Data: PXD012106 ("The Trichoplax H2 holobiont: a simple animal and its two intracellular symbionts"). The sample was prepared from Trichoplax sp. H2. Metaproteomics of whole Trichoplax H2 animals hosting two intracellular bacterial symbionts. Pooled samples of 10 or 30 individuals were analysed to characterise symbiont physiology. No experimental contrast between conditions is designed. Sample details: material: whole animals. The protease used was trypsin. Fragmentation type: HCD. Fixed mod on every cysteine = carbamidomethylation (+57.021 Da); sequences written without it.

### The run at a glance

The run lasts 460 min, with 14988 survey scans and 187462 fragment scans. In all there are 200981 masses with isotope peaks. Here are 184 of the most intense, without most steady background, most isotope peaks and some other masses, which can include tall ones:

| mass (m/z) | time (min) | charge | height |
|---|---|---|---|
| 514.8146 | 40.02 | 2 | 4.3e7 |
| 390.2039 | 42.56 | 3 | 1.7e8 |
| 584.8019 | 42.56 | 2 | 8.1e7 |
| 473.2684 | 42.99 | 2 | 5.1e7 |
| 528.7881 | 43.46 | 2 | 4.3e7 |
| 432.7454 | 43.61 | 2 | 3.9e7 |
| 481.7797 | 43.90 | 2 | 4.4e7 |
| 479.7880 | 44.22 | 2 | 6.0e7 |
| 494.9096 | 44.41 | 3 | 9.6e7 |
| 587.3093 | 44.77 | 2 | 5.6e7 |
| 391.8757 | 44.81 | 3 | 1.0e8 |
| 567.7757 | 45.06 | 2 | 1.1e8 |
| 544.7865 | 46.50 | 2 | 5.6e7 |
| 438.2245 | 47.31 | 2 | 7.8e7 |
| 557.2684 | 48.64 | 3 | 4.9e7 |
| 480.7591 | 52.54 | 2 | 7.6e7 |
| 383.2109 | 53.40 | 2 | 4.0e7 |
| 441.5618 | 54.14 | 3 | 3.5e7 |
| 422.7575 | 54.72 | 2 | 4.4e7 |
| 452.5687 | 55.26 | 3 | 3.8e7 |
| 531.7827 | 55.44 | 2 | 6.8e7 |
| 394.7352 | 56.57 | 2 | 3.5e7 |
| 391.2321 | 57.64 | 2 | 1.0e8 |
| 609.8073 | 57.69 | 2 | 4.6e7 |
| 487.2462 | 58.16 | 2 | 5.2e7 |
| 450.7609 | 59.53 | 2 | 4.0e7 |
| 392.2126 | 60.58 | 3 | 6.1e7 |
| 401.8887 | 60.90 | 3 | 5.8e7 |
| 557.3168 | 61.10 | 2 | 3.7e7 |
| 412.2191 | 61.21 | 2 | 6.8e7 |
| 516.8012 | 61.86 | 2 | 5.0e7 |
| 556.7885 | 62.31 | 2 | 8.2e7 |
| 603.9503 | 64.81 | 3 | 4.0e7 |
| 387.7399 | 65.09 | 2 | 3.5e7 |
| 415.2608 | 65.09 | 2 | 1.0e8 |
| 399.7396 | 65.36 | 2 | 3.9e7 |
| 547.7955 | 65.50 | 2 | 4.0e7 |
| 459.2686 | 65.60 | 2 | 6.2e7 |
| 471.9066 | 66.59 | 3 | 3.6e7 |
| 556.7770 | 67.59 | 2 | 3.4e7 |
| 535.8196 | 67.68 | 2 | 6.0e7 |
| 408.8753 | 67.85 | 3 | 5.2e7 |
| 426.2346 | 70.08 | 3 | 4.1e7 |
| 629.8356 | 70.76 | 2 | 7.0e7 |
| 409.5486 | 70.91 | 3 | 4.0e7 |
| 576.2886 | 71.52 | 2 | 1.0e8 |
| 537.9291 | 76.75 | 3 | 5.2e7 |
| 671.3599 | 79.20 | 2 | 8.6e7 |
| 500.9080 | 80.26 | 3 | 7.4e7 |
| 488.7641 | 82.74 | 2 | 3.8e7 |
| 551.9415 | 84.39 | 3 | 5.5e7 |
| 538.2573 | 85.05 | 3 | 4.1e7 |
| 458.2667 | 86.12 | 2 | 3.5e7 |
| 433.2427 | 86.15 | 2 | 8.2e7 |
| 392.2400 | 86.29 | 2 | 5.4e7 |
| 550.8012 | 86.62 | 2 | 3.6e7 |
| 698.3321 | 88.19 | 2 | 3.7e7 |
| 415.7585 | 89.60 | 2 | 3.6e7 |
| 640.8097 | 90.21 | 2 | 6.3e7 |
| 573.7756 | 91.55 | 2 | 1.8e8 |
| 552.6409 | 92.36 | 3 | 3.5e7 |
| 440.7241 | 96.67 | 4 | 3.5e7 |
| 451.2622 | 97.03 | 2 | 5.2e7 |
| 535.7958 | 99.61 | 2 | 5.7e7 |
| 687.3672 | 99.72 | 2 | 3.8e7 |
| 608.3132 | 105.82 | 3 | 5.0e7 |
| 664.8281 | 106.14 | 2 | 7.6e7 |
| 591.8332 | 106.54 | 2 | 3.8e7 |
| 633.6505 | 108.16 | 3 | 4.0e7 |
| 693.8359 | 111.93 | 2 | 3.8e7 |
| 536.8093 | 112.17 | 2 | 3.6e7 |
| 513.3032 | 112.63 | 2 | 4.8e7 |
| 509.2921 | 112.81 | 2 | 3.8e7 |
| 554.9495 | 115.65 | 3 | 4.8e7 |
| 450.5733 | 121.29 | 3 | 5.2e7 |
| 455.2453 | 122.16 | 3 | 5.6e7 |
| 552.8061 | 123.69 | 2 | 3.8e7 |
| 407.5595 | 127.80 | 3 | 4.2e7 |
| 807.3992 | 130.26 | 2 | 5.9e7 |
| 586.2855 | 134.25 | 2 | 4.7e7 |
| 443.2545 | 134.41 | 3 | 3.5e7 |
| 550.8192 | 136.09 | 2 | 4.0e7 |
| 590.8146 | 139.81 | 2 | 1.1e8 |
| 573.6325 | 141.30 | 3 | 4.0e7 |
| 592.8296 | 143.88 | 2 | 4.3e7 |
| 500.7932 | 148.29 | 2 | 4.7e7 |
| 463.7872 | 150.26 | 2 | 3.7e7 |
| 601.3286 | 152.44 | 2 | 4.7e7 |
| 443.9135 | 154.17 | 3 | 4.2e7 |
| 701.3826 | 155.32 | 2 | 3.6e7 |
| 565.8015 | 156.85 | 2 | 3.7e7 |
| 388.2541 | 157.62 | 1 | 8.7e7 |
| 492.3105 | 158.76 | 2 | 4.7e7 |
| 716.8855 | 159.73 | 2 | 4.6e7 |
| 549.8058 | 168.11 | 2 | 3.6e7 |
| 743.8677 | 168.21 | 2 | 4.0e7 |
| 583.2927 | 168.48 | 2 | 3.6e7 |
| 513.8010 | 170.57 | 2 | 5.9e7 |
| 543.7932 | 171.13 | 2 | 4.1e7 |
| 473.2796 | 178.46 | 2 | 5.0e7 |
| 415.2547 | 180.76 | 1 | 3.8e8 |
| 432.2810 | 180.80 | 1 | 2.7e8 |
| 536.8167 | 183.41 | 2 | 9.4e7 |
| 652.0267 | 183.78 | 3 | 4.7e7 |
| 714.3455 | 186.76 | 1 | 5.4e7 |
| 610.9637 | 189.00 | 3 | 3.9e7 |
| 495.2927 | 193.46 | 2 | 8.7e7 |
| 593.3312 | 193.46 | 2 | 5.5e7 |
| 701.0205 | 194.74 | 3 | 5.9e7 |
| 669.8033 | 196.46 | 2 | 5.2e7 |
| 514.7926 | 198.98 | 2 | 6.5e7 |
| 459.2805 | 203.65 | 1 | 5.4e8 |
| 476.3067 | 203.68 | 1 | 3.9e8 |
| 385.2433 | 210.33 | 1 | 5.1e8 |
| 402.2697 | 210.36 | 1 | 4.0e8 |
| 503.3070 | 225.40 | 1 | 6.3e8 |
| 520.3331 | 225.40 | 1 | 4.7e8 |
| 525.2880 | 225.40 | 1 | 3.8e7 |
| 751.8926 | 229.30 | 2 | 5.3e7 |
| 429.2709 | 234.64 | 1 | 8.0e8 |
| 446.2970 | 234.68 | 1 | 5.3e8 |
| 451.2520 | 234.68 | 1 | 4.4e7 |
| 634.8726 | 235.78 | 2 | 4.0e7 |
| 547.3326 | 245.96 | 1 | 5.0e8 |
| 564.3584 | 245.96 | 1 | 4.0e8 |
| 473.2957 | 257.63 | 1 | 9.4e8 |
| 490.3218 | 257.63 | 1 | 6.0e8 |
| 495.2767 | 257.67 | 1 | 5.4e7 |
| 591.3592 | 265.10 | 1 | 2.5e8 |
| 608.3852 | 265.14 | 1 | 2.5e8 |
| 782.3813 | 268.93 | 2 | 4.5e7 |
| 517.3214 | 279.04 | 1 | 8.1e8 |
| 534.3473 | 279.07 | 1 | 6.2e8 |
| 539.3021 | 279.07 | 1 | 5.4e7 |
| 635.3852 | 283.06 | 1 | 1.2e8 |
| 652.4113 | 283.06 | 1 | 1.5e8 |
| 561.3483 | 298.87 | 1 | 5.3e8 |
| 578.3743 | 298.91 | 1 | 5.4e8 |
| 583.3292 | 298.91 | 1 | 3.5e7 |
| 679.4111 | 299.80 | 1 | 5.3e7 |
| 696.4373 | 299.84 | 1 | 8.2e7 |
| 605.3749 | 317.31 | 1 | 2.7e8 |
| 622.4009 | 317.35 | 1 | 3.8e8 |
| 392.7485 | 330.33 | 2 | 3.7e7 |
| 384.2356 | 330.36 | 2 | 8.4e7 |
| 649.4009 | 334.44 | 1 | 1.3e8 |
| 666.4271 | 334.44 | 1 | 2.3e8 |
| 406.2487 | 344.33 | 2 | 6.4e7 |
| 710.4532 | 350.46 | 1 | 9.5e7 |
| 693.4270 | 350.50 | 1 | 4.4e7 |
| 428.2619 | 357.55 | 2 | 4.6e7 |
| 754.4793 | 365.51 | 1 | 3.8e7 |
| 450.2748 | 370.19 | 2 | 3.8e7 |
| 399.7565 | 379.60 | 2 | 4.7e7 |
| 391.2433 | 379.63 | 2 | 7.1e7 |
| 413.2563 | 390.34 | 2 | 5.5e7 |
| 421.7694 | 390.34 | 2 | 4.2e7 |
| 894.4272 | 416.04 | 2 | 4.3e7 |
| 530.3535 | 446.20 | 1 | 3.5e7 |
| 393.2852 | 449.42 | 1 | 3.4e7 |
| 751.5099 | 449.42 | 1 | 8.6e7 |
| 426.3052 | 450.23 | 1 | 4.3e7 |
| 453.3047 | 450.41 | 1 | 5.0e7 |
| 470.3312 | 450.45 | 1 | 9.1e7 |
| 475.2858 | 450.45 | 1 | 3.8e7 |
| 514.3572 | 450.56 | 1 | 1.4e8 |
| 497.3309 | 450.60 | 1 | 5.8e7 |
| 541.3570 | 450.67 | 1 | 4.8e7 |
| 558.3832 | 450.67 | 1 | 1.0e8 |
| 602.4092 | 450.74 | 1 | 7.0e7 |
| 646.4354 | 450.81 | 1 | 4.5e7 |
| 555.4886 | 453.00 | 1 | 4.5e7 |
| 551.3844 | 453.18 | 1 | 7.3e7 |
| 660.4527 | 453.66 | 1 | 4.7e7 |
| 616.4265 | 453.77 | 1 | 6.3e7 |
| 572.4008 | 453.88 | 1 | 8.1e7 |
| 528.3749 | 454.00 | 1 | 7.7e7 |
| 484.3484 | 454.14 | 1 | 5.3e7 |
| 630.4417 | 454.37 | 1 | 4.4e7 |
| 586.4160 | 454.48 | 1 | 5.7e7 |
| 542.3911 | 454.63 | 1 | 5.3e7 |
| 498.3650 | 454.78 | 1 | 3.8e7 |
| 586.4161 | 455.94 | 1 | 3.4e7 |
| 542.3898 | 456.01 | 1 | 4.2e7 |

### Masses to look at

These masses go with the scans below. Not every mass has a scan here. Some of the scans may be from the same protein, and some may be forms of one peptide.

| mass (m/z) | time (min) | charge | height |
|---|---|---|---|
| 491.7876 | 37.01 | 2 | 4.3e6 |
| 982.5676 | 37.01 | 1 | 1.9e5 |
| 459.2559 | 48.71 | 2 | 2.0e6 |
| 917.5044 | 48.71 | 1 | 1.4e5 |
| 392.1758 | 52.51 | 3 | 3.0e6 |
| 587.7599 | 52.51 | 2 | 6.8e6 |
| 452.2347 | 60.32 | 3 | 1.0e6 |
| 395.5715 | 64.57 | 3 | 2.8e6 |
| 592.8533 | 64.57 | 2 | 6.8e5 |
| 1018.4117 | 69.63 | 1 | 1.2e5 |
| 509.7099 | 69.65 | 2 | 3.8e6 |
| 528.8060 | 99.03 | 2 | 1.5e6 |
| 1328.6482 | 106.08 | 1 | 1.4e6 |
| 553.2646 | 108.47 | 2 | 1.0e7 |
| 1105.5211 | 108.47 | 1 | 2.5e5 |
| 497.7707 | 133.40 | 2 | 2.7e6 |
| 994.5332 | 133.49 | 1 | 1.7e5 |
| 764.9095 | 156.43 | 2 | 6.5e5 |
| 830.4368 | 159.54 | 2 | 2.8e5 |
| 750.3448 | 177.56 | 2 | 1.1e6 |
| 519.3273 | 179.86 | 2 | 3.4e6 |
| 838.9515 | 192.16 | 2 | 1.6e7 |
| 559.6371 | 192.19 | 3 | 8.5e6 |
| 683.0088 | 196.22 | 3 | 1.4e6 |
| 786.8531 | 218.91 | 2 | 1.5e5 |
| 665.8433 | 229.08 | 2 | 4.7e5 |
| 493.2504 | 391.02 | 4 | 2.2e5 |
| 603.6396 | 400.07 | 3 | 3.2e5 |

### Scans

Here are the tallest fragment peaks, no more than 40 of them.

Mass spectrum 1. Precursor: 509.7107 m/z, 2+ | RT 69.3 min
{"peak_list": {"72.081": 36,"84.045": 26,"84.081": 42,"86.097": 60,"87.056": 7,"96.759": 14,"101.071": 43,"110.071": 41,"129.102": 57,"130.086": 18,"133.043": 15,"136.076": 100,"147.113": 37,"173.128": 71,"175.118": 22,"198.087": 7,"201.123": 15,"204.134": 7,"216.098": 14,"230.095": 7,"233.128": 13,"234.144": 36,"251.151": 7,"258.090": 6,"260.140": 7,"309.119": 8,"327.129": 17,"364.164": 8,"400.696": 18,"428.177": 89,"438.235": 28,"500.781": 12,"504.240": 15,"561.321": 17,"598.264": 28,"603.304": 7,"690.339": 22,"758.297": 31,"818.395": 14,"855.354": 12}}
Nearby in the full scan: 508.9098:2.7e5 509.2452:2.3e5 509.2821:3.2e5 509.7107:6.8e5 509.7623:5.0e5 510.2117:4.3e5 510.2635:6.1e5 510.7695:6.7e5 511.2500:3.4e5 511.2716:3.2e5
Best hit: YPCSFCGK (99%)
Source protein: Ribosomal protein L37a (TRIADDRAFT_35714, B3RT83, Trichoplax adhaerens)
Fragment assignments: {"84.081": "imm K-NH3", "129.102": "y1-H2O", "130.086": "y1-NH3", "133.043": "imm C(cam)", "136.076": "imm Y", "147.113": "y1", "204.134": "y2", "233.128": "a2", "364.164": "y3", "428.177": "y7 2+", "598.264": "y5", "758.297": "y6", "855.354": "y7"}

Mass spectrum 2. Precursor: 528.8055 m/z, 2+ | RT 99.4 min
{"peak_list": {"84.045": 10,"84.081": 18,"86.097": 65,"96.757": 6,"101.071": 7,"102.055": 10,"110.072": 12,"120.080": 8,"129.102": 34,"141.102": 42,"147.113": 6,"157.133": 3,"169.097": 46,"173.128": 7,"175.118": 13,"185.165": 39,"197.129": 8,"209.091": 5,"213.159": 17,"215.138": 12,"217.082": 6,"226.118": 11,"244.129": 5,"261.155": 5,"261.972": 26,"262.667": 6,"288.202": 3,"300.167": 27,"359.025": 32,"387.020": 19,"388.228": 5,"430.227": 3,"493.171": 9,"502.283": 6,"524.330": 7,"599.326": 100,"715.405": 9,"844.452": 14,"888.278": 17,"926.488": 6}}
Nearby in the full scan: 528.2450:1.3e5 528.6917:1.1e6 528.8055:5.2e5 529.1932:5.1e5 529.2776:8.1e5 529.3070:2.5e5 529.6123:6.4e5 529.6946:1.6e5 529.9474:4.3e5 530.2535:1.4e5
Best hit: VLENVQLNK (99%)
Source protein: Eukaryotic translation initiation factor 3 subunit L (TRIADDRAFT_63682, B3RPY6, Trichoplax adhaerens)
Fragment assignments: {"84.045": "imm E-H2O", "84.081": "imm K-NH3", "86.097": "imm L/I", "101.071": "imm Q", "102.055": "imm E", "129.102": "y1-H2O", "147.113": "y1", "185.165": "a2", "213.159": "b2", "244.129": "y2-NH3", "261.155": "y2", "715.405": "y6", "844.452": "y7"}

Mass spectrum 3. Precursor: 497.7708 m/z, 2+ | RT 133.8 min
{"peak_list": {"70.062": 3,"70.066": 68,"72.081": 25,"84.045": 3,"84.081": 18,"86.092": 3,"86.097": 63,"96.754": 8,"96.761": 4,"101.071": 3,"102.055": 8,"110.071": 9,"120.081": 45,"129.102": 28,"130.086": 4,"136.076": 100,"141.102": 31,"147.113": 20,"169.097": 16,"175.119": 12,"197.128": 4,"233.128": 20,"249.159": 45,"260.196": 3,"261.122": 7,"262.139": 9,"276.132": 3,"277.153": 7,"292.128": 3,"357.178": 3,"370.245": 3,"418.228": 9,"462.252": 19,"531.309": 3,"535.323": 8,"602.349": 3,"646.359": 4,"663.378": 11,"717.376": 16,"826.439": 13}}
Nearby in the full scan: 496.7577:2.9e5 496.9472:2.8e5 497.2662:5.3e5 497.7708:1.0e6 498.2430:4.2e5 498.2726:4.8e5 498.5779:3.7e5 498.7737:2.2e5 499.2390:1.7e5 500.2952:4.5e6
Best hit: APYQFQLK (99%)
Source protein: Eukaryotic translation initiation factor 3 subunit L (TRIADDRAFT_63682, B3RPY6, Trichoplax adhaerens)
Fragment assignments: {"70.066": "imm P", "84.045": "imm Q-NH3", "84.081": "imm K-NH3", "86.097": "imm L/I", "101.071": "imm Q", "120.081": "imm F", "129.102": "y1-H2O", "130.086": "y1-NH3", "136.076": "imm Y", "141.102": "a2", "147.113": "y1", "169.097": "b2", "233.128": "int(PY-CO)", "260.196": "y2", "261.122": "int(PY)", "276.132": "int(QF)", "292.128": "int(YQ)", "370.245": "y3-H2O", "462.252": "y7 2+", "535.323": "y4", "646.359": "y5-NH3", "663.378": "y5", "826.439": "y6"}
Apparently also in the isolation window: YLDAIGVDK (2+, m/z 497.26): y2 262.139, b2 277.153, y4 418.228, y5 531.309, y6 602.349, y7 717.376

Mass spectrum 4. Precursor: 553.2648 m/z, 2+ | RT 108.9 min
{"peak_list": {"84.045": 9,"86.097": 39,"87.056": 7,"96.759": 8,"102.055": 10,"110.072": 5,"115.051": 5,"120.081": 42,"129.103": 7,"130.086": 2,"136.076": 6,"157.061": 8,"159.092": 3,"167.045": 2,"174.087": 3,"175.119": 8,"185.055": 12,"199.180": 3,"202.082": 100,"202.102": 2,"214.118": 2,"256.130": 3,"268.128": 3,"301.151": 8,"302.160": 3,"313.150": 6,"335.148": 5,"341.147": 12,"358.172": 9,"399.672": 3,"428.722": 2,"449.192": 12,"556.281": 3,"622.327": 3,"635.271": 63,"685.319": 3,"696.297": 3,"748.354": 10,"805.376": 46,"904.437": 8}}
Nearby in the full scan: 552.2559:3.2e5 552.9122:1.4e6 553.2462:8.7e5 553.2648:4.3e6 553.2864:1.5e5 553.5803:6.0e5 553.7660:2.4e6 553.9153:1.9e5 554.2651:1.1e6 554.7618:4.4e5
Best hit: SNVGIWNCR (99%)
Source protein: Ribosomal protein L37a (TRIADDRAFT_35714, B3RT83, Trichoplax adhaerens)
Fragment assignments: {"86.097": "imm L/I", "87.056": "imm N", "159.092": "imm W", "174.087": "a2", "175.119": "y1", "185.055": "b2-NH3", "202.082": "b2", "214.118": "int(NV)", "301.151": "b3", "335.148": "y2", "341.147": "b4-NH3", "358.172": "b4", "449.192": "y3", "635.271": "y4", "748.354": "y5", "805.376": "y6", "904.437": "y7"}

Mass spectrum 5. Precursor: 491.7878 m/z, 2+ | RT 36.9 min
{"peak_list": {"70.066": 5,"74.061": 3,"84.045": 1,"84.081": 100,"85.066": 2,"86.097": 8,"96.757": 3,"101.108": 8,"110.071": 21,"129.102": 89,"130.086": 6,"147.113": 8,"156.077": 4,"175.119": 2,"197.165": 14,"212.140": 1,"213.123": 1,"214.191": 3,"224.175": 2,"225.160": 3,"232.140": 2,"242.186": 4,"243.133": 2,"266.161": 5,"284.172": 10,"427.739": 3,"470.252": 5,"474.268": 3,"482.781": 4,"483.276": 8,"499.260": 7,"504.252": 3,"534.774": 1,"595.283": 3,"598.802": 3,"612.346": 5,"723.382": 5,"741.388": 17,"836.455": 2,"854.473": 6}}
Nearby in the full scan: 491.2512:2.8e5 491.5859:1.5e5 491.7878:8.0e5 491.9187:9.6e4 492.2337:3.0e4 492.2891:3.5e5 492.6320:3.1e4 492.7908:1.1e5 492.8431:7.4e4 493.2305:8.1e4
Best hit: KIEISQHK (99%)
Source protein: Ribosomal protein L37a (TRIADDRAFT_35714, B3RT83, Trichoplax adhaerens)
Fragment assignments: {"84.045": "imm E-H2O", "84.081": "imm K-NH3", "86.097": "imm L/I", "101.108": "a1", "110.071": "imm H", "129.102": "y1-H2O", "130.086": "y1-NH3", "147.113": "y1", "214.191": "a2", "224.175": "b2-H2O", "225.160": "b2-NH3", "242.186": "b2", "266.161": "y2-H2O", "284.172": "y2", "427.739": "y7 2+", "482.781": "precursor-H2O 2+", "483.276": "precursor-NH3 2+", "499.260": "y4", "612.346": "y5", "723.382": "y6-H2O", "741.388": "y6", "836.455": "b7", "854.473": "y7"}

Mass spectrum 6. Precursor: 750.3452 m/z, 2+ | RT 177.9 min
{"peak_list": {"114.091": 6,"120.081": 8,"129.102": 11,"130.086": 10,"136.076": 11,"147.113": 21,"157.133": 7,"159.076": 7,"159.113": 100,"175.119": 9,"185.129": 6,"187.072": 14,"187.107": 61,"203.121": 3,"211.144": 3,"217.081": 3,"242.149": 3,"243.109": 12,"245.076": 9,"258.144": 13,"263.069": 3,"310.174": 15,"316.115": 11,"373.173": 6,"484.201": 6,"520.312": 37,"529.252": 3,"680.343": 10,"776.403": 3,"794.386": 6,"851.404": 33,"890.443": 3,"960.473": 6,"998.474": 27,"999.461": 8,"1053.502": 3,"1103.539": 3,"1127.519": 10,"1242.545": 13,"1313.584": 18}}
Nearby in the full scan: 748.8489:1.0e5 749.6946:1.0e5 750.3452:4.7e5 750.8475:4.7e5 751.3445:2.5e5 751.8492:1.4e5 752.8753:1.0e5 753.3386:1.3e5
Best hit: SVADEFGNCPLYK (99%)
Source protein: Eukaryotic translation initiation factor 3 subunit L (TRIADDRAFT_63682, B3RPY6, Trichoplax adhaerens)
Fragment assignments: {"120.081": "imm F", "129.102": "y1-H2O", "130.086": "y1-NH3", "136.076": "imm Y", "147.113": "y1", "159.076": "int(AD-CO)", "159.113": "a2", "187.072": "int(AD)", "187.107": "b2", "211.144": "int(PL)", "217.081": "int(DE-CO)", "245.076": "int(DE)", "258.144": "b3", "310.174": "y2", "316.115": "int(ADE)", "373.173": "b4", "484.201": "b5-H2O", "520.312": "y4", "680.343": "y5", "794.386": "y6", "851.404": "y7", "998.474": "y8", "1127.519": "y9", "1242.545": "y10", "1313.584": "y11"}

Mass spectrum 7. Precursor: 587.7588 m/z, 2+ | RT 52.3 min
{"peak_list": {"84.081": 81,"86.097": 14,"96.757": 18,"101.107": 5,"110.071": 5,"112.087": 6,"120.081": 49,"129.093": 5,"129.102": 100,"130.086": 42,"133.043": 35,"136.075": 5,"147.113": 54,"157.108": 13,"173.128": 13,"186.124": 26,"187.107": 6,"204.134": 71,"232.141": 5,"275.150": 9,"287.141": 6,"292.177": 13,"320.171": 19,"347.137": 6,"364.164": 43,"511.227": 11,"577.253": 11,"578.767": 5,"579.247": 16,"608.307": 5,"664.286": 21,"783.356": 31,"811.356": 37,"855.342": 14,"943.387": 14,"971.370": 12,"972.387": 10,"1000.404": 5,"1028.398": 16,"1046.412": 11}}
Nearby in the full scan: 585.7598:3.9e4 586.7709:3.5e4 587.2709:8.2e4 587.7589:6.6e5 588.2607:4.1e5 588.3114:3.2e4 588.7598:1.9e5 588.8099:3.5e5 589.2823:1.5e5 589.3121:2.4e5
Relative to scan 1, this peptide measures about 156.10 Da heavier. The peaks in common include that scan's y1, y2, y3 and y7.
Best hit: RYPCSFCGK (99%)
Source protein: Ribosomal protein L37a (TRIADDRAFT_35714, B3RT83, Trichoplax adhaerens)
Fragment assignments: {"84.081": "imm K-NH3", "101.107": "imm K", "112.087": "imm R-NH3", "120.081": "imm F", "129.102": "y1-H2O", "130.086": "y1-NH3", "133.043": "imm C(cam)", "136.075": "imm Y", "147.113": "y1", "186.124": "y2-H2O", "187.107": "y2-NH3", "204.134": "y2", "292.177": "a2", "320.171": "b2", "347.137": "y3-NH3", "364.164": "y3", "511.227": "y4", "577.253": "b4", "579.247": "precursor-NH3 2+", "664.286": "b5", "783.356": "a6", "811.356": "b6", "855.342": "y7", "943.387": "a7", "971.370": "b7", "1000.404": "y8-H2O", "1028.398": "b8"}

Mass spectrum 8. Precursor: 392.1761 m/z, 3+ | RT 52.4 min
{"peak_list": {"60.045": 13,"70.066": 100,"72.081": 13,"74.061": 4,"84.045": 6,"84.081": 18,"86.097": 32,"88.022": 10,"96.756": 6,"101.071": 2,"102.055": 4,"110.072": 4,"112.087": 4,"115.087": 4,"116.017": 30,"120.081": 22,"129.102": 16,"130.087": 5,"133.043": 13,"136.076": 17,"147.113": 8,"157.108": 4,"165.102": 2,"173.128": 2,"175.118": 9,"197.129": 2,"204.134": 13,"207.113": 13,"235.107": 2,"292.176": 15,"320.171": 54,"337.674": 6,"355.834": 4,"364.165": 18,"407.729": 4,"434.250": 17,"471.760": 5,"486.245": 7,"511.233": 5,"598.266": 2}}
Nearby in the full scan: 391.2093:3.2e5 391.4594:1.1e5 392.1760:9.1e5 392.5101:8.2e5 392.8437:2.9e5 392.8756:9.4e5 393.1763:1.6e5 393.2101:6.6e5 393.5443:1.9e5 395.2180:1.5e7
Same neutral mass as scan 7, at another charge and at about the same time. Recurring here: scan 7's b2, y1, y2, y3 and y4.
Best hit: RYPCSFCGK (99%)
Source protein: Ribosomal protein L37a (TRIADDRAFT_35714, B3RT83, Trichoplax adhaerens)
Fragment assignments: {"60.045": "imm S", "70.066": "imm P", "74.061": "y1 2+", "84.081": "imm K-NH3", "112.087": "imm R-NH3", "120.081": "imm F", "129.102": "y1-H2O", "130.087": "y1-NH3", "133.043": "imm C(cam)", "136.076": "imm Y", "147.113": "y1", "204.134": "y2", "207.113": "int(SF-CO)", "235.107": "int(SF)", "292.176": "a2", "320.171": "b2", "364.165": "y3", "511.233": "y4", "598.266": "y5"}

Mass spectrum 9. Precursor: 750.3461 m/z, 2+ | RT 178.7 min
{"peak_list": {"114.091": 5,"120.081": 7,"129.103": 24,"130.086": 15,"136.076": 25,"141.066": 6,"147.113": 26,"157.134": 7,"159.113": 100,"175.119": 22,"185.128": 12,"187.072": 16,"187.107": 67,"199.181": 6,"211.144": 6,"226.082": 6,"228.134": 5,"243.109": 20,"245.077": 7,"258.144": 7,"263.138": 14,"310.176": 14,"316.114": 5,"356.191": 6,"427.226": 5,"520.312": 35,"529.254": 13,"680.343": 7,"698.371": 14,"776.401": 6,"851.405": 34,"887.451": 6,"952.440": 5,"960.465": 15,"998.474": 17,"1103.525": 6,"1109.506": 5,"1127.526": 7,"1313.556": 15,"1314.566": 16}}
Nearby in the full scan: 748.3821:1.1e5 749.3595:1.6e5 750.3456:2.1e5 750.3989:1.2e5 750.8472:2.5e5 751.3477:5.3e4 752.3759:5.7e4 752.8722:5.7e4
The same precursor as scan 6. Shared peaks include scan 6's b3, y1, y2, y4, y5, y7, y8 and y9.
Best hit: SVADEFGNCPLYK (99%)
Source protein: Eukaryotic translation initiation factor 3 subunit L (TRIADDRAFT_63682, B3RPY6, Trichoplax adhaerens)
Fragment assignments: {"120.081": "imm F", "129.103": "y1-H2O", "130.086": "y1-NH3", "136.076": "imm Y", "147.113": "y1", "159.113": "a2", "187.072": "int(AD)", "187.107": "b2", "211.144": "int(PL)", "245.077": "int(DE)", "258.144": "b3", "310.176": "y2", "316.114": "int(ADE)", "520.312": "y4", "680.343": "y5", "851.405": "y7", "998.474": "y8", "1109.506": "y9-H2O", "1127.526": "y9"}

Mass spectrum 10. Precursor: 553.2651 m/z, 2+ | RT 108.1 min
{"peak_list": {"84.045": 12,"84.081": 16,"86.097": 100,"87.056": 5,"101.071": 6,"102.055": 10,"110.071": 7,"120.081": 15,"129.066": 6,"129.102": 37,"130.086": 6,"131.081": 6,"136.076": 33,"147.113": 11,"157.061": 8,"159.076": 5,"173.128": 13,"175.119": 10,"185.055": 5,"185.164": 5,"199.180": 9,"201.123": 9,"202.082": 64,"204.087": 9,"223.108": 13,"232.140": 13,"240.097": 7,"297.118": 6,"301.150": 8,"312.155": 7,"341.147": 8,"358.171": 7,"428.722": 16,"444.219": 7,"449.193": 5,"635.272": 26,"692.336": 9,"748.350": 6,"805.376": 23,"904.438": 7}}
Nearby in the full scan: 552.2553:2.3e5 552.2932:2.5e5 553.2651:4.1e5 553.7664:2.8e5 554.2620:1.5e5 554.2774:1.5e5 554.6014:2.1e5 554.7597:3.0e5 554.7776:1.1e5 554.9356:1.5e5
Same precursor as scan 4. Shared peaks include scan 4's b3, b4, y1, y3, y4, y5, y6 and y7.
Best hit: SNVGIWNCR (99%)
Source protein: Ribosomal protein L37a (TRIADDRAFT_35714, B3RT83, Trichoplax adhaerens)
Fragment assignments: {"86.097": "imm L/I", "87.056": "imm N", "175.119": "y1", "185.055": "b2-NH3", "202.082": "b2", "301.150": "b3", "341.147": "b4-NH3", "358.171": "b4", "449.193": "y3", "635.272": "y4", "748.350": "y5", "805.376": "y6", "904.438": "y7"}

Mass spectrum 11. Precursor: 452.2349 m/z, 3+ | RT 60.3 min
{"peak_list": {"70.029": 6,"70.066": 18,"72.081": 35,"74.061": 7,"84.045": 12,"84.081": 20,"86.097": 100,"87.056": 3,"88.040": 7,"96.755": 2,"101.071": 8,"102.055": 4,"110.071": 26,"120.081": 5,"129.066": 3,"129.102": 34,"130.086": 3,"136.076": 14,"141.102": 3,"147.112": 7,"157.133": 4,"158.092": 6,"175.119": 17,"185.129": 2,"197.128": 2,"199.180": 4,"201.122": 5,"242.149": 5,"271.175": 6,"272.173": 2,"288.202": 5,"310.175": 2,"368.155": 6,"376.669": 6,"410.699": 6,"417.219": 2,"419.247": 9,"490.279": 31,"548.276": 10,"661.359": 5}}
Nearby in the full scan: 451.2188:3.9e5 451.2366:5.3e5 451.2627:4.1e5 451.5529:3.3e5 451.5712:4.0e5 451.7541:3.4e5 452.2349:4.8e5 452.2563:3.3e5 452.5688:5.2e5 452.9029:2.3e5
Best hit: HKQENDLAMLR (99%)
Source protein: Eukaryotic translation initiation factor 3 subunit L (TRIADDRAFT_63682, B3RPY6, Trichoplax adhaerens)
Fragment assignments: {"84.045": "imm E-H2O", "84.081": "imm K-NH3", "86.097": "imm L/I", "87.056": "imm N", "88.040": "imm D", "101.071": "imm Q", "102.055": "imm E", "110.071": "imm H", "157.133": "int(LA-CO)", "158.092": "y1-NH3", "175.119": "y1", "185.129": "int(LA)", "271.175": "y2-NH3", "288.202": "y2", "368.155": "b6-NH3 2+", "376.669": "b6 2+", "419.247": "y3", "490.279": "y4"}

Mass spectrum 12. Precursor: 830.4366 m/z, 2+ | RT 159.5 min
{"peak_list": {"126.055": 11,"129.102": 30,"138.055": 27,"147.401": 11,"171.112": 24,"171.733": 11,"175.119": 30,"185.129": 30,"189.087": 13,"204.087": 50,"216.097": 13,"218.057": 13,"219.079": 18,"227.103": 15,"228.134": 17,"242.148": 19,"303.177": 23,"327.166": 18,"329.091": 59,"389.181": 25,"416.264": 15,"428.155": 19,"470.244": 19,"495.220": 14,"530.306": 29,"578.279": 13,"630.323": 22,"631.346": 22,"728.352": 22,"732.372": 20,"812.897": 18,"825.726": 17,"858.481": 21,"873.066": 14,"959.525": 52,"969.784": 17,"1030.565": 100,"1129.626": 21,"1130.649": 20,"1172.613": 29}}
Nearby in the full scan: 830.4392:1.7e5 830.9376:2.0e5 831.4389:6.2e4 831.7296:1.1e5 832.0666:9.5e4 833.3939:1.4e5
Best hit: LGSSGEVATNLTNLQR (99%)
Source protein: Aladin seven-bladed propeller domain-containing protein (TRIADDRAFT_54056, B3RQZ6, Trichoplax adhaerens)
Fragment assignments: {"171.112": "b2", "175.119": "y1", "303.177": "y2", "327.166": "b4-H2O", "416.264": "y3", "530.306": "y4", "631.346": "y5", "858.481": "y7", "959.525": "y8", "1030.565": "y9", "1129.626": "y10"}

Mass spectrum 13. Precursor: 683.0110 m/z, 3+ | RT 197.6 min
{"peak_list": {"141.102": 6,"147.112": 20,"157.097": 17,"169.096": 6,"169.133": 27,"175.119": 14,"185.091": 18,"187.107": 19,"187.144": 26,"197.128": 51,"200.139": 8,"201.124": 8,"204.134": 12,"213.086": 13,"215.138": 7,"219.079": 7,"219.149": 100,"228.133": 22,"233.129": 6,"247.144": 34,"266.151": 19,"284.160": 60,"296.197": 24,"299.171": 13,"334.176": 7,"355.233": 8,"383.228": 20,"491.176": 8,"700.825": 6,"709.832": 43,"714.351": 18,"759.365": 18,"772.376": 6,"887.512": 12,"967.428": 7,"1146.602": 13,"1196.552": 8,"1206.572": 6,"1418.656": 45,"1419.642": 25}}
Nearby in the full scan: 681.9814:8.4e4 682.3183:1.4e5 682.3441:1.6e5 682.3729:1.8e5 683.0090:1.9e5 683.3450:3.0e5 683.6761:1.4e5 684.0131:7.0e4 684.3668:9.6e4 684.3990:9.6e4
Best hit: FVSPVVPDYDTLSQSQHK (90%)
Source protein: Eukaryotic translation initiation factor 3 subunit L (TRIADDRAFT_63682, B3RPY6, Trichoplax adhaerens)
Fragment assignments: {"147.112": "y1", "219.149": "a2", "247.144": "b2", "266.151": "int(VSP-H2O)", "284.160": "int(VSP)", "296.197": "int(PVV)", "334.176": "b3", "383.228": "int(VSPV)", "491.176": "int(PDYD)", "700.825": "y12-H2O 2+", "709.832": "y12 2+", "714.351": "y6", "759.365": "y13 2+", "1206.572": "y10", "1418.656": "y12"}

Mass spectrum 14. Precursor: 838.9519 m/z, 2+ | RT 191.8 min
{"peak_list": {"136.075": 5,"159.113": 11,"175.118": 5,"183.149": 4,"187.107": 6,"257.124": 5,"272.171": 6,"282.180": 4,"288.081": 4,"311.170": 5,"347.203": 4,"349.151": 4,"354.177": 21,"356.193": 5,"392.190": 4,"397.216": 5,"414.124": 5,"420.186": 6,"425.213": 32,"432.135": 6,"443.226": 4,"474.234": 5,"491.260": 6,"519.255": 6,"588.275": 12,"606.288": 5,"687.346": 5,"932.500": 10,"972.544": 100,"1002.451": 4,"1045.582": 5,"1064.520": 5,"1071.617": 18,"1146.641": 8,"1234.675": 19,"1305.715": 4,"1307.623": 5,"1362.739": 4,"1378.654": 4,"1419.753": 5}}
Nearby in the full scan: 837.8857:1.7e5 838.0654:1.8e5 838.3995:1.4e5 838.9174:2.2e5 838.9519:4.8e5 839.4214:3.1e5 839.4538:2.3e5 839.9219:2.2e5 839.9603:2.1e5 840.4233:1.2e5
Best hit: SVAGGAYVPSTVAAVTAR (99%)
Source protein: Ribosomal protein L37a (TRIADDRAFT_35714, B3RT83, Trichoplax adhaerens)
Fragment assignments: {"136.075": "imm Y", "159.113": "a2", "175.118": "y1", "187.107": "b2", "257.124": "int(AGGA)", "347.203": "y3", "349.151": "int(GGAY)", "354.177": "b5-H2O", "425.213": "b6-H2O", "443.226": "b6", "588.275": "b7-H2O", "606.288": "b7", "687.346": "b8-H2O", "972.544": "y10", "1071.617": "y11", "1234.675": "y12", "1305.715": "y13", "1362.739": "y14", "1419.753": "y15"}

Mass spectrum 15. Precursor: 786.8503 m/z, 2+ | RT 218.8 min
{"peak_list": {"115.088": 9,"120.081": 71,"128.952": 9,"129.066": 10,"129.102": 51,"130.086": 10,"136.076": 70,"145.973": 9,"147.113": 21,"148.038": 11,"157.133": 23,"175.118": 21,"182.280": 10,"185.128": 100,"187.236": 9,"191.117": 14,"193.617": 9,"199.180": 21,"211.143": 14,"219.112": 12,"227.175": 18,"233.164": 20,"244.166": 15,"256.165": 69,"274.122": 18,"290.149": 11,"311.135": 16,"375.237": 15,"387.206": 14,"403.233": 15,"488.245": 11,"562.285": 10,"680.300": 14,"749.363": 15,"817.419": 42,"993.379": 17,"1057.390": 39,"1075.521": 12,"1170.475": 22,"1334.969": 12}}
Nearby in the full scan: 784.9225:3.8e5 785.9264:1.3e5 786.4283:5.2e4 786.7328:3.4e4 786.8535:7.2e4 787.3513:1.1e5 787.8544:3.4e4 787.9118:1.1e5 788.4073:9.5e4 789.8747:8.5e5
Best hit: LAAFLDM[Oxidation]DEDNFR (75%) / something else (25%)
Source protein: Eukaryotic translation initiation factor 3 subunit L (TRIADDRAFT_63682, B3RPY6, Trichoplax adhaerens), if the peptide is right
Fragment assignments: {"120.081": "imm F", "157.133": "a2", "175.118": "y1", "185.128": "b2", "191.117": "int(AF-CO)", "219.112": "int(AF)", "256.165": "b3", "290.149": "int(AAF)", "375.237": "a4", "403.233": "b4", "680.300": "y5", "1057.390": "y8", "1170.475": "y9"}

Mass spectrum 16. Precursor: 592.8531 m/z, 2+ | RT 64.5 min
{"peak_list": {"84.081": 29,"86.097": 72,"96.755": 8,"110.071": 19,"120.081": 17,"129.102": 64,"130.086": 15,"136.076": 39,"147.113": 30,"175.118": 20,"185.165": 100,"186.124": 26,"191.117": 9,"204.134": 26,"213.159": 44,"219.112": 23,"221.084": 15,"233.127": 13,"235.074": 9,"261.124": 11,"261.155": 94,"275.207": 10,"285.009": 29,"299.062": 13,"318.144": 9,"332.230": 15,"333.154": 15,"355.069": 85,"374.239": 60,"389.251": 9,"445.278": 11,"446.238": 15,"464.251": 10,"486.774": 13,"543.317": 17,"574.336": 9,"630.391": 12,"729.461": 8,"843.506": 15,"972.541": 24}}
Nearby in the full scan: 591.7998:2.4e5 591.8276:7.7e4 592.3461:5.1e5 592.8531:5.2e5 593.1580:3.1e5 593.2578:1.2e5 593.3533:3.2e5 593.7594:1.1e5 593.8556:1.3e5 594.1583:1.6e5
Relative to scan 2, the neutral mass is about 128.10 Da heavier. The peaks in common include scan 2's b2 and y1. Moved by the same mass: scan 2's y2 to 389.251 (y3 here), y6 to 843.506 (y7 here), y7 to 972.541 (y8 here).
Best hit: VLENVQLNKK (99%)
Source protein: Eukaryotic translation initiation factor 3 subunit L (TRIADDRAFT_63682, B3RPY6, Trichoplax adhaerens)
Fragment assignments: {"84.081": "imm K-NH3", "86.097": "imm L/I", "129.102": "y1-H2O", "130.086": "y1-NH3", "147.113": "y1", "185.165": "a2", "213.159": "b2", "275.207": "y2", "389.251": "y3", "486.774": "y8 2+", "543.317": "y9 2+", "630.391": "y5", "729.461": "y6", "843.506": "y7", "972.541": "y8"}

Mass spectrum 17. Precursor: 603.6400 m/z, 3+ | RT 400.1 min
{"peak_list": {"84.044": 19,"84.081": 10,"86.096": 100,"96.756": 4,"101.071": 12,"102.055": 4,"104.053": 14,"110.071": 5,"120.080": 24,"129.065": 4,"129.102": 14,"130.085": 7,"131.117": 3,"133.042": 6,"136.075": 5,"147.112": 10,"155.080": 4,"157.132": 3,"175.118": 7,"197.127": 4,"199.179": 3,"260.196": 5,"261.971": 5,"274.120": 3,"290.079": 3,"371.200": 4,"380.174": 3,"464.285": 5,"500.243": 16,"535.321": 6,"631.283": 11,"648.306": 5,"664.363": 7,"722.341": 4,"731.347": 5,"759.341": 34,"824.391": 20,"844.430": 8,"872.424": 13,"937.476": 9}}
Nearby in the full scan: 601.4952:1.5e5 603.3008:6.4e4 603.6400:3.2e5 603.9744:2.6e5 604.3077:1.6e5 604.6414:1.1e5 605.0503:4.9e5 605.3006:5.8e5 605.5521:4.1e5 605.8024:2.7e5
Best hit: RVDEMQILCEAGFIK (99%)
Source protein: Eukaryotic translation initiation factor 3 subunit L (TRIADDRAFT_63682, B3RPY6, Trichoplax adhaerens)
Fragment assignments: {"84.044": "imm E-H2O", "84.081": "imm K-NH3", "86.096": "imm L/I", "101.071": "imm Q", "102.055": "imm E", "104.053": "imm M", "120.080": "b2-NH3 2+", "129.065": "int(AG)", "129.102": "y1-H2O", "130.085": "y1-NH3", "133.042": "imm C(cam)", "147.112": "y1", "260.196": "y2", "274.120": "int(LC)", "290.079": "int(CE)", "371.200": "b3", "380.174": "b6 2+", "464.285": "y4", "500.243": "b4", "535.321": "y5", "631.283": "b5", "664.363": "y6", "731.347": "a6", "759.341": "b6", "824.391": "y7", "844.430": "a7", "872.424": "b7", "937.476": "y8"}

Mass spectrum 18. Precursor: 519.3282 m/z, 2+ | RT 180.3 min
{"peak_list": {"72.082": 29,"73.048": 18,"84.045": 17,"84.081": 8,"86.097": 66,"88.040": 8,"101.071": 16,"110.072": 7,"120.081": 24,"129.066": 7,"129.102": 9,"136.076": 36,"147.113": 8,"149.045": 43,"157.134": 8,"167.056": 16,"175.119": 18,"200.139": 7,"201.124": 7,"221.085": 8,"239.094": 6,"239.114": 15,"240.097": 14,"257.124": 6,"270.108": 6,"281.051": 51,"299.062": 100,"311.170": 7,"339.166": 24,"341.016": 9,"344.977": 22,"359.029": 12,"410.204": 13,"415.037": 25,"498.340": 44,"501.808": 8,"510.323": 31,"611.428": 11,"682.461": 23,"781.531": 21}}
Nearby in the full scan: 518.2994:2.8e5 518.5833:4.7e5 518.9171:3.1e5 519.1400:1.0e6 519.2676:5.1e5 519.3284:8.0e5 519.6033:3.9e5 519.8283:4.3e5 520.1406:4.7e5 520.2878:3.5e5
Best hit: QQVAIPIIR (99%)
Source protein: Eukaryotic translation initiation factor 3 subunit L (TRIADDRAFT_63682, B3RPY6, Trichoplax adhaerens)
Fragment assignments: {"72.082": "imm V", "84.045": "imm Q-NH3", "86.097": "imm L/I", "101.071": "a1", "175.119": "y1", "239.114": "b2-H2O", "240.097": "b2-NH3", "257.124": "b2", "339.166": "b3-NH3", "410.204": "b4-NH3", "498.340": "y4", "510.323": "precursor-H2O 2+", "611.428": "y5", "682.461": "y6", "781.531": "y7"}

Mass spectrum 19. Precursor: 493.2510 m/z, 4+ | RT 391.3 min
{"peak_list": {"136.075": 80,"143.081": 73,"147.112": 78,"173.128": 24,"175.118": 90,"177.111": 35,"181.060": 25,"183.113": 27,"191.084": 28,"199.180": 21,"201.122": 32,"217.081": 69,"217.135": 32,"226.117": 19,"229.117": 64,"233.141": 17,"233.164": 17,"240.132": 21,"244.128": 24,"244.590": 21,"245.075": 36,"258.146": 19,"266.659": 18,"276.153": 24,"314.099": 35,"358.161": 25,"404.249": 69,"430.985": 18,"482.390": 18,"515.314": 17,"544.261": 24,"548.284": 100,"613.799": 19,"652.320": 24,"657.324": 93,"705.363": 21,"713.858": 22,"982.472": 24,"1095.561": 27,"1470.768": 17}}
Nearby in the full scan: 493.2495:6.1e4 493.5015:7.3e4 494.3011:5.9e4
Best hit: IDESVLSMLGDKYDKEK (99%)
Source protein: Eukaryotic translation initiation factor 3 subunit L (TRIADDRAFT_63682, B3RPY6, Trichoplax adhaerens)
Fragment assignments: {"136.075": "imm Y", "147.112": "y1", "201.122": "a2", "217.081": "int(ES)", "229.117": "b2", "244.128": "int(DK)", "245.075": "int(DE)", "258.146": "y2-H2O", "276.153": "y2", "358.161": "b3", "404.249": "y3", "544.261": "b5", "548.284": "y9 2+", "613.799": "y10 2+", "657.324": "y11 2+", "705.363": "y12-NH3 2+", "713.858": "y12 2+", "982.472": "y8", "1095.561": "y9"}

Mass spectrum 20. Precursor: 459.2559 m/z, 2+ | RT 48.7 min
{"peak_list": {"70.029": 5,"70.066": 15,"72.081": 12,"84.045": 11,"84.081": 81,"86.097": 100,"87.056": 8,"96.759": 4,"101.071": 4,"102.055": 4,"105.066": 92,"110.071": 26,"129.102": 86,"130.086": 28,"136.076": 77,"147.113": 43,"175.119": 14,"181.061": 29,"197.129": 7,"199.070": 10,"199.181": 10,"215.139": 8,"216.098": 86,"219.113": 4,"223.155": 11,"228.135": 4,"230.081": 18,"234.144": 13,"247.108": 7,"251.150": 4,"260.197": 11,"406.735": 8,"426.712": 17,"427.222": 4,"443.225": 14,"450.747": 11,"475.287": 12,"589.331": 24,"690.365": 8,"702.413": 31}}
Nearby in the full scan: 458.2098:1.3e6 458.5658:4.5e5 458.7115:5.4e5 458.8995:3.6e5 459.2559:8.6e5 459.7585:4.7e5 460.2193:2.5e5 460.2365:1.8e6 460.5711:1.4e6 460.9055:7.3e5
Best hit: SQINSQLK (99%)
Source protein: Eukaryotic translation initiation factor 3 subunit L (TRIADDRAFT_63682, B3RPY6, Trichoplax adhaerens)
Fragment assignments: {"84.045": "imm Q-NH3", "84.081": "imm K-NH3", "86.097": "imm L/I", "87.056": "imm N", "101.071": "imm Q", "129.102": "y1-H2O", "130.086": "y1-NH3", "147.113": "y1", "199.070": "b2-NH3", "216.098": "b2", "260.197": "y2", "406.735": "y7-H2O 2+", "443.225": "b4", "450.747": "precursor-NH3 2+", "475.287": "y4", "589.331": "y5", "702.413": "y6"}

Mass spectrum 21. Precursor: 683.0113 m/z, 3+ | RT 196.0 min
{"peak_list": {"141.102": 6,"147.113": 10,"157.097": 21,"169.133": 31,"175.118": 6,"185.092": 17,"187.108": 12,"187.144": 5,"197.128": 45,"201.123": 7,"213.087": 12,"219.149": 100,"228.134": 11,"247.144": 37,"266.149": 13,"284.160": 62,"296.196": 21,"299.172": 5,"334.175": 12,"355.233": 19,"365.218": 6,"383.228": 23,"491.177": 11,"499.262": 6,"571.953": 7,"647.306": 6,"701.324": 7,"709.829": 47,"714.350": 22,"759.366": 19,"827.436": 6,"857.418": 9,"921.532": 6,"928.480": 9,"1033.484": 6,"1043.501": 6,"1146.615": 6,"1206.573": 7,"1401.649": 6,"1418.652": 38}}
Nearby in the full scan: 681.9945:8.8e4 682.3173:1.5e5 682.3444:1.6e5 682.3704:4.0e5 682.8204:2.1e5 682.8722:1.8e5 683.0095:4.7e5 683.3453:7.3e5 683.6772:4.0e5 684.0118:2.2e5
Same precursor as scan 13, but 2 min earlier. Recurring here: that scan's b2, b3, y1, y6, y10, y12, y12 2+ and y13 2+.
Best hit: FVSPVVPDYDTLSQSQHK (99%)
Source protein: Eukaryotic translation initiation factor 3 subunit L (TRIADDRAFT_63682, B3RPY6, Trichoplax adhaerens)
Fragment assignments: {"147.113": "y1", "157.097": "int(SP-CO)", "169.133": "int(PV-CO)", "185.092": "int(SP)", "187.108": "int(VS)", "197.128": "int(PV)", "201.123": "int(LS)", "213.087": "int(PD)", "219.149": "a2", "247.144": "b2", "266.149": "int(VSP-H2O)", "284.160": "int(VSP)", "296.196": "int(PVV)", "334.175": "b3", "383.228": "int(VSPV)", "491.177": "int(PDYD)", "499.262": "y4", "571.953": "y15 3+", "709.829": "y12 2+", "714.350": "y6", "759.366": "y13 2+", "827.436": "y7", "857.418": "y15 2+", "928.480": "y8", "1043.501": "y9", "1206.573": "y10", "1418.652": "y12"}

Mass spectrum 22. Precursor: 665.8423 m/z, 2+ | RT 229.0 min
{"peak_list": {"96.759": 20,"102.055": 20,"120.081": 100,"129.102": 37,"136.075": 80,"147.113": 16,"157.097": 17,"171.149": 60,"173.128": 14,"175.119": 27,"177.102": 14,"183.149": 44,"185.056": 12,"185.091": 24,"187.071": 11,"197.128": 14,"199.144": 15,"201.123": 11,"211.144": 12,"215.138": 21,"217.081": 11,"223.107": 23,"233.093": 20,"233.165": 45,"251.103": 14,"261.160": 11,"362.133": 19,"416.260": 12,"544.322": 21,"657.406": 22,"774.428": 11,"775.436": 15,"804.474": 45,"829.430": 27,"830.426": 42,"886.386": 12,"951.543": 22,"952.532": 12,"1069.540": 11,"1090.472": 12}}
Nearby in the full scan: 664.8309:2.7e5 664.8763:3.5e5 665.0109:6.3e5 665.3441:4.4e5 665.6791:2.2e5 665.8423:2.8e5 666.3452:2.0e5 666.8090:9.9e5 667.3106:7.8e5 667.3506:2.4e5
Best hit: YSEFFLQQIR (99%)
Source protein: Eukaryotic translation initiation factor 3 subunit L (TRIADDRAFT_63682, B3RPY6, Trichoplax adhaerens)
Fragment assignments: {"102.055": "imm E", "120.081": "imm F", "136.075": "imm Y", "175.119": "y1", "217.081": "int(SE)", "223.107": "a2", "233.093": "b2-H2O", "233.165": "int(FL-CO)", "251.103": "b2", "261.160": "int(FL)", "362.133": "b3-H2O", "416.260": "y3", "544.322": "y4", "657.406": "y5", "804.474": "y6", "951.543": "y7"}

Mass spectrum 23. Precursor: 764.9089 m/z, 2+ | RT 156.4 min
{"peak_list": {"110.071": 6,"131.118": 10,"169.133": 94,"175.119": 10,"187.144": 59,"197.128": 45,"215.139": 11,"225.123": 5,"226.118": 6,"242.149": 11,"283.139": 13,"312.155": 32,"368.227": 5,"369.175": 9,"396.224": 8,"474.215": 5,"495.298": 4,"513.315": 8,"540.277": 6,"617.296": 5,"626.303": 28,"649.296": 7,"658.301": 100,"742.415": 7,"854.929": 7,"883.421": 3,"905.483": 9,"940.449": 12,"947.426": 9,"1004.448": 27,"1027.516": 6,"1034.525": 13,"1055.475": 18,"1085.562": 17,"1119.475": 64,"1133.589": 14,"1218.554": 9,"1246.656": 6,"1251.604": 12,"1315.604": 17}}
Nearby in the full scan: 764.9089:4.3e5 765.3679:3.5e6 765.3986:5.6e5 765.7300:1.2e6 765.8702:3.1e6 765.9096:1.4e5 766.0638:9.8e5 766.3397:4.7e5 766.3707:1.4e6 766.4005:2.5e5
Best hit: GPQIVEYTQPIQR (90%)
Source protein: Small ribosomal subunit protein mS33 (TRIADDRAFT_63642, B3RNX2, Trichoplax adhaerens)
Fragment assignments: {"175.119": "y1", "283.139": "b3", "368.227": "a4", "396.224": "b4", "495.298": "b5", "513.315": "y4", "742.415": "y6", "905.483": "y7", "1034.525": "y8", "1133.589": "y9", "1246.656": "y10"}
Apparently also in the isolation window: TIPVDGPYM[Oxidation]TYTR (2+, m/z 765.37): b2 215.139, y4 540.277, y7 947.426, y8 1004.448, y9 1119.475, y11 1315.604

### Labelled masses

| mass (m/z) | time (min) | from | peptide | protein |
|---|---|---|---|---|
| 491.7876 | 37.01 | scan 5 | KIEISQHK | Ribosomal protein L37a (B3RT83) |
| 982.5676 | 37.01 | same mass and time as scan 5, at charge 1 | KIEISQHK | Ribosomal protein L37a (B3RT83) |
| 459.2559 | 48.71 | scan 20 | SQINSQLK | Eukaryotic translation initiation factor 3 subunit L (B3RPY6) |
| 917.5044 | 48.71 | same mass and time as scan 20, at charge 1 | SQINSQLK | Eukaryotic translation initiation factor 3 subunit L (B3RPY6) |
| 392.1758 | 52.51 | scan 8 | RYPCSFCGK | Ribosomal protein L37a (B3RT83) |
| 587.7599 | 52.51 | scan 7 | RYPCSFCGK | Ribosomal protein L37a (B3RT83) |
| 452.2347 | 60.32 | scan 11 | HKQENDLAMLR | Eukaryotic translation initiation factor 3 subunit L (B3RPY6) |
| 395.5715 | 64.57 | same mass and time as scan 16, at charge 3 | VLENVQLNKK | Eukaryotic translation initiation factor 3 subunit L (B3RPY6) |
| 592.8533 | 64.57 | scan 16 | VLENVQLNKK | Eukaryotic translation initiation factor 3 subunit L (B3RPY6) |
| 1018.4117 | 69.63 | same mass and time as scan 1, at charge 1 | YPCSFCGK | Ribosomal protein L37a (B3RT83) |
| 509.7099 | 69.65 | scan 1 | YPCSFCGK | Ribosomal protein L37a (B3RT83) |
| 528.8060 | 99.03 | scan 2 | VLENVQLNK | Eukaryotic translation initiation factor 3 subunit L (B3RPY6) |
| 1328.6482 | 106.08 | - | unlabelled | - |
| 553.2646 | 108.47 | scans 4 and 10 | SNVGIWNCR | Ribosomal protein L37a (B3RT83) |
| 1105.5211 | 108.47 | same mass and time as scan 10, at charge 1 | SNVGIWNCR | Ribosomal protein L37a (B3RT83) |
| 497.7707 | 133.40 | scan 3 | APYQFQLK | Eukaryotic translation initiation factor 3 subunit L (B3RPY6) |
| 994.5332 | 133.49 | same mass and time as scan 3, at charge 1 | APYQFQLK | Eukaryotic translation initiation factor 3 subunit L (B3RPY6) |
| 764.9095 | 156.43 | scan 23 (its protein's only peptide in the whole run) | GPQIVEYTQPIQR | Small ribosomal subunit protein mS33 (B3RNX2) (rests on one peptide) |
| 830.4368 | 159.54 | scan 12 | LGSSGEVATNLTNLQR | Aladin seven-bladed propeller domain-containing protein (B3RQZ6) |
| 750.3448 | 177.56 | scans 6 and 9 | SVADEFGNCPLYK | Eukaryotic translation initiation factor 3 subunit L (B3RPY6) |
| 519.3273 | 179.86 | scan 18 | QQVAIPIIR | Eukaryotic translation initiation factor 3 subunit L (B3RPY6) |
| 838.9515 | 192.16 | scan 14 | SVAGGAYVPSTVAAVTAR | Ribosomal protein L37a (B3RT83) |
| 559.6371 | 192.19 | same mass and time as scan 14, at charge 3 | SVAGGAYVPSTVAAVTAR | Ribosomal protein L37a (B3RT83) |
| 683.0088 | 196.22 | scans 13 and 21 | FVSPVVPDYDTLSQSQHK | Eukaryotic translation initiation factor 3 subunit L (B3RPY6) |
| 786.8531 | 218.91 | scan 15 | LAAFLDM[Oxidation]DEDNFR (uncertain) | Eukaryotic translation initiation factor 3 subunit L (B3RPY6), if the peptide is right |
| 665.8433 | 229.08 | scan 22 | YSEFFLQQIR | Eukaryotic translation initiation factor 3 subunit L (B3RPY6) |
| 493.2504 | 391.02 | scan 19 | IDESVLSMLGDKYDKEK | Eukaryotic translation initiation factor 3 subunit L (B3RPY6) |
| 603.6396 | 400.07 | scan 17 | RVDEMQILCEAGFIK | Eukaryotic translation initiation factor 3 subunit L (B3RPY6) |

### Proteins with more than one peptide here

- Scans 1, 4, 5, 7, 8, 10 and 14: 5 peptides of Ribosomal protein L37a (TRIADDRAFT_35714, B3RT83, Trichoplax adhaerens). These scans cover residues 28-44, 50-58 and 63-80 of its 92 residues.
- Scans 2, 3, 6, 9, 11, 13, 16, 17, 18, 19, 20, 21 and 22: 11 peptides of Eukaryotic translation initiation factor 3 subunit L (TRIADDRAFT_63682, B3RPY6, Trichoplax adhaerens). These scans cover residues 129-143, 232-242, 264-271, 281-293, 319-328, 379-395, 418-443, 451-459 and 537-546 of its 564 residues. Scan 15 may belong here too.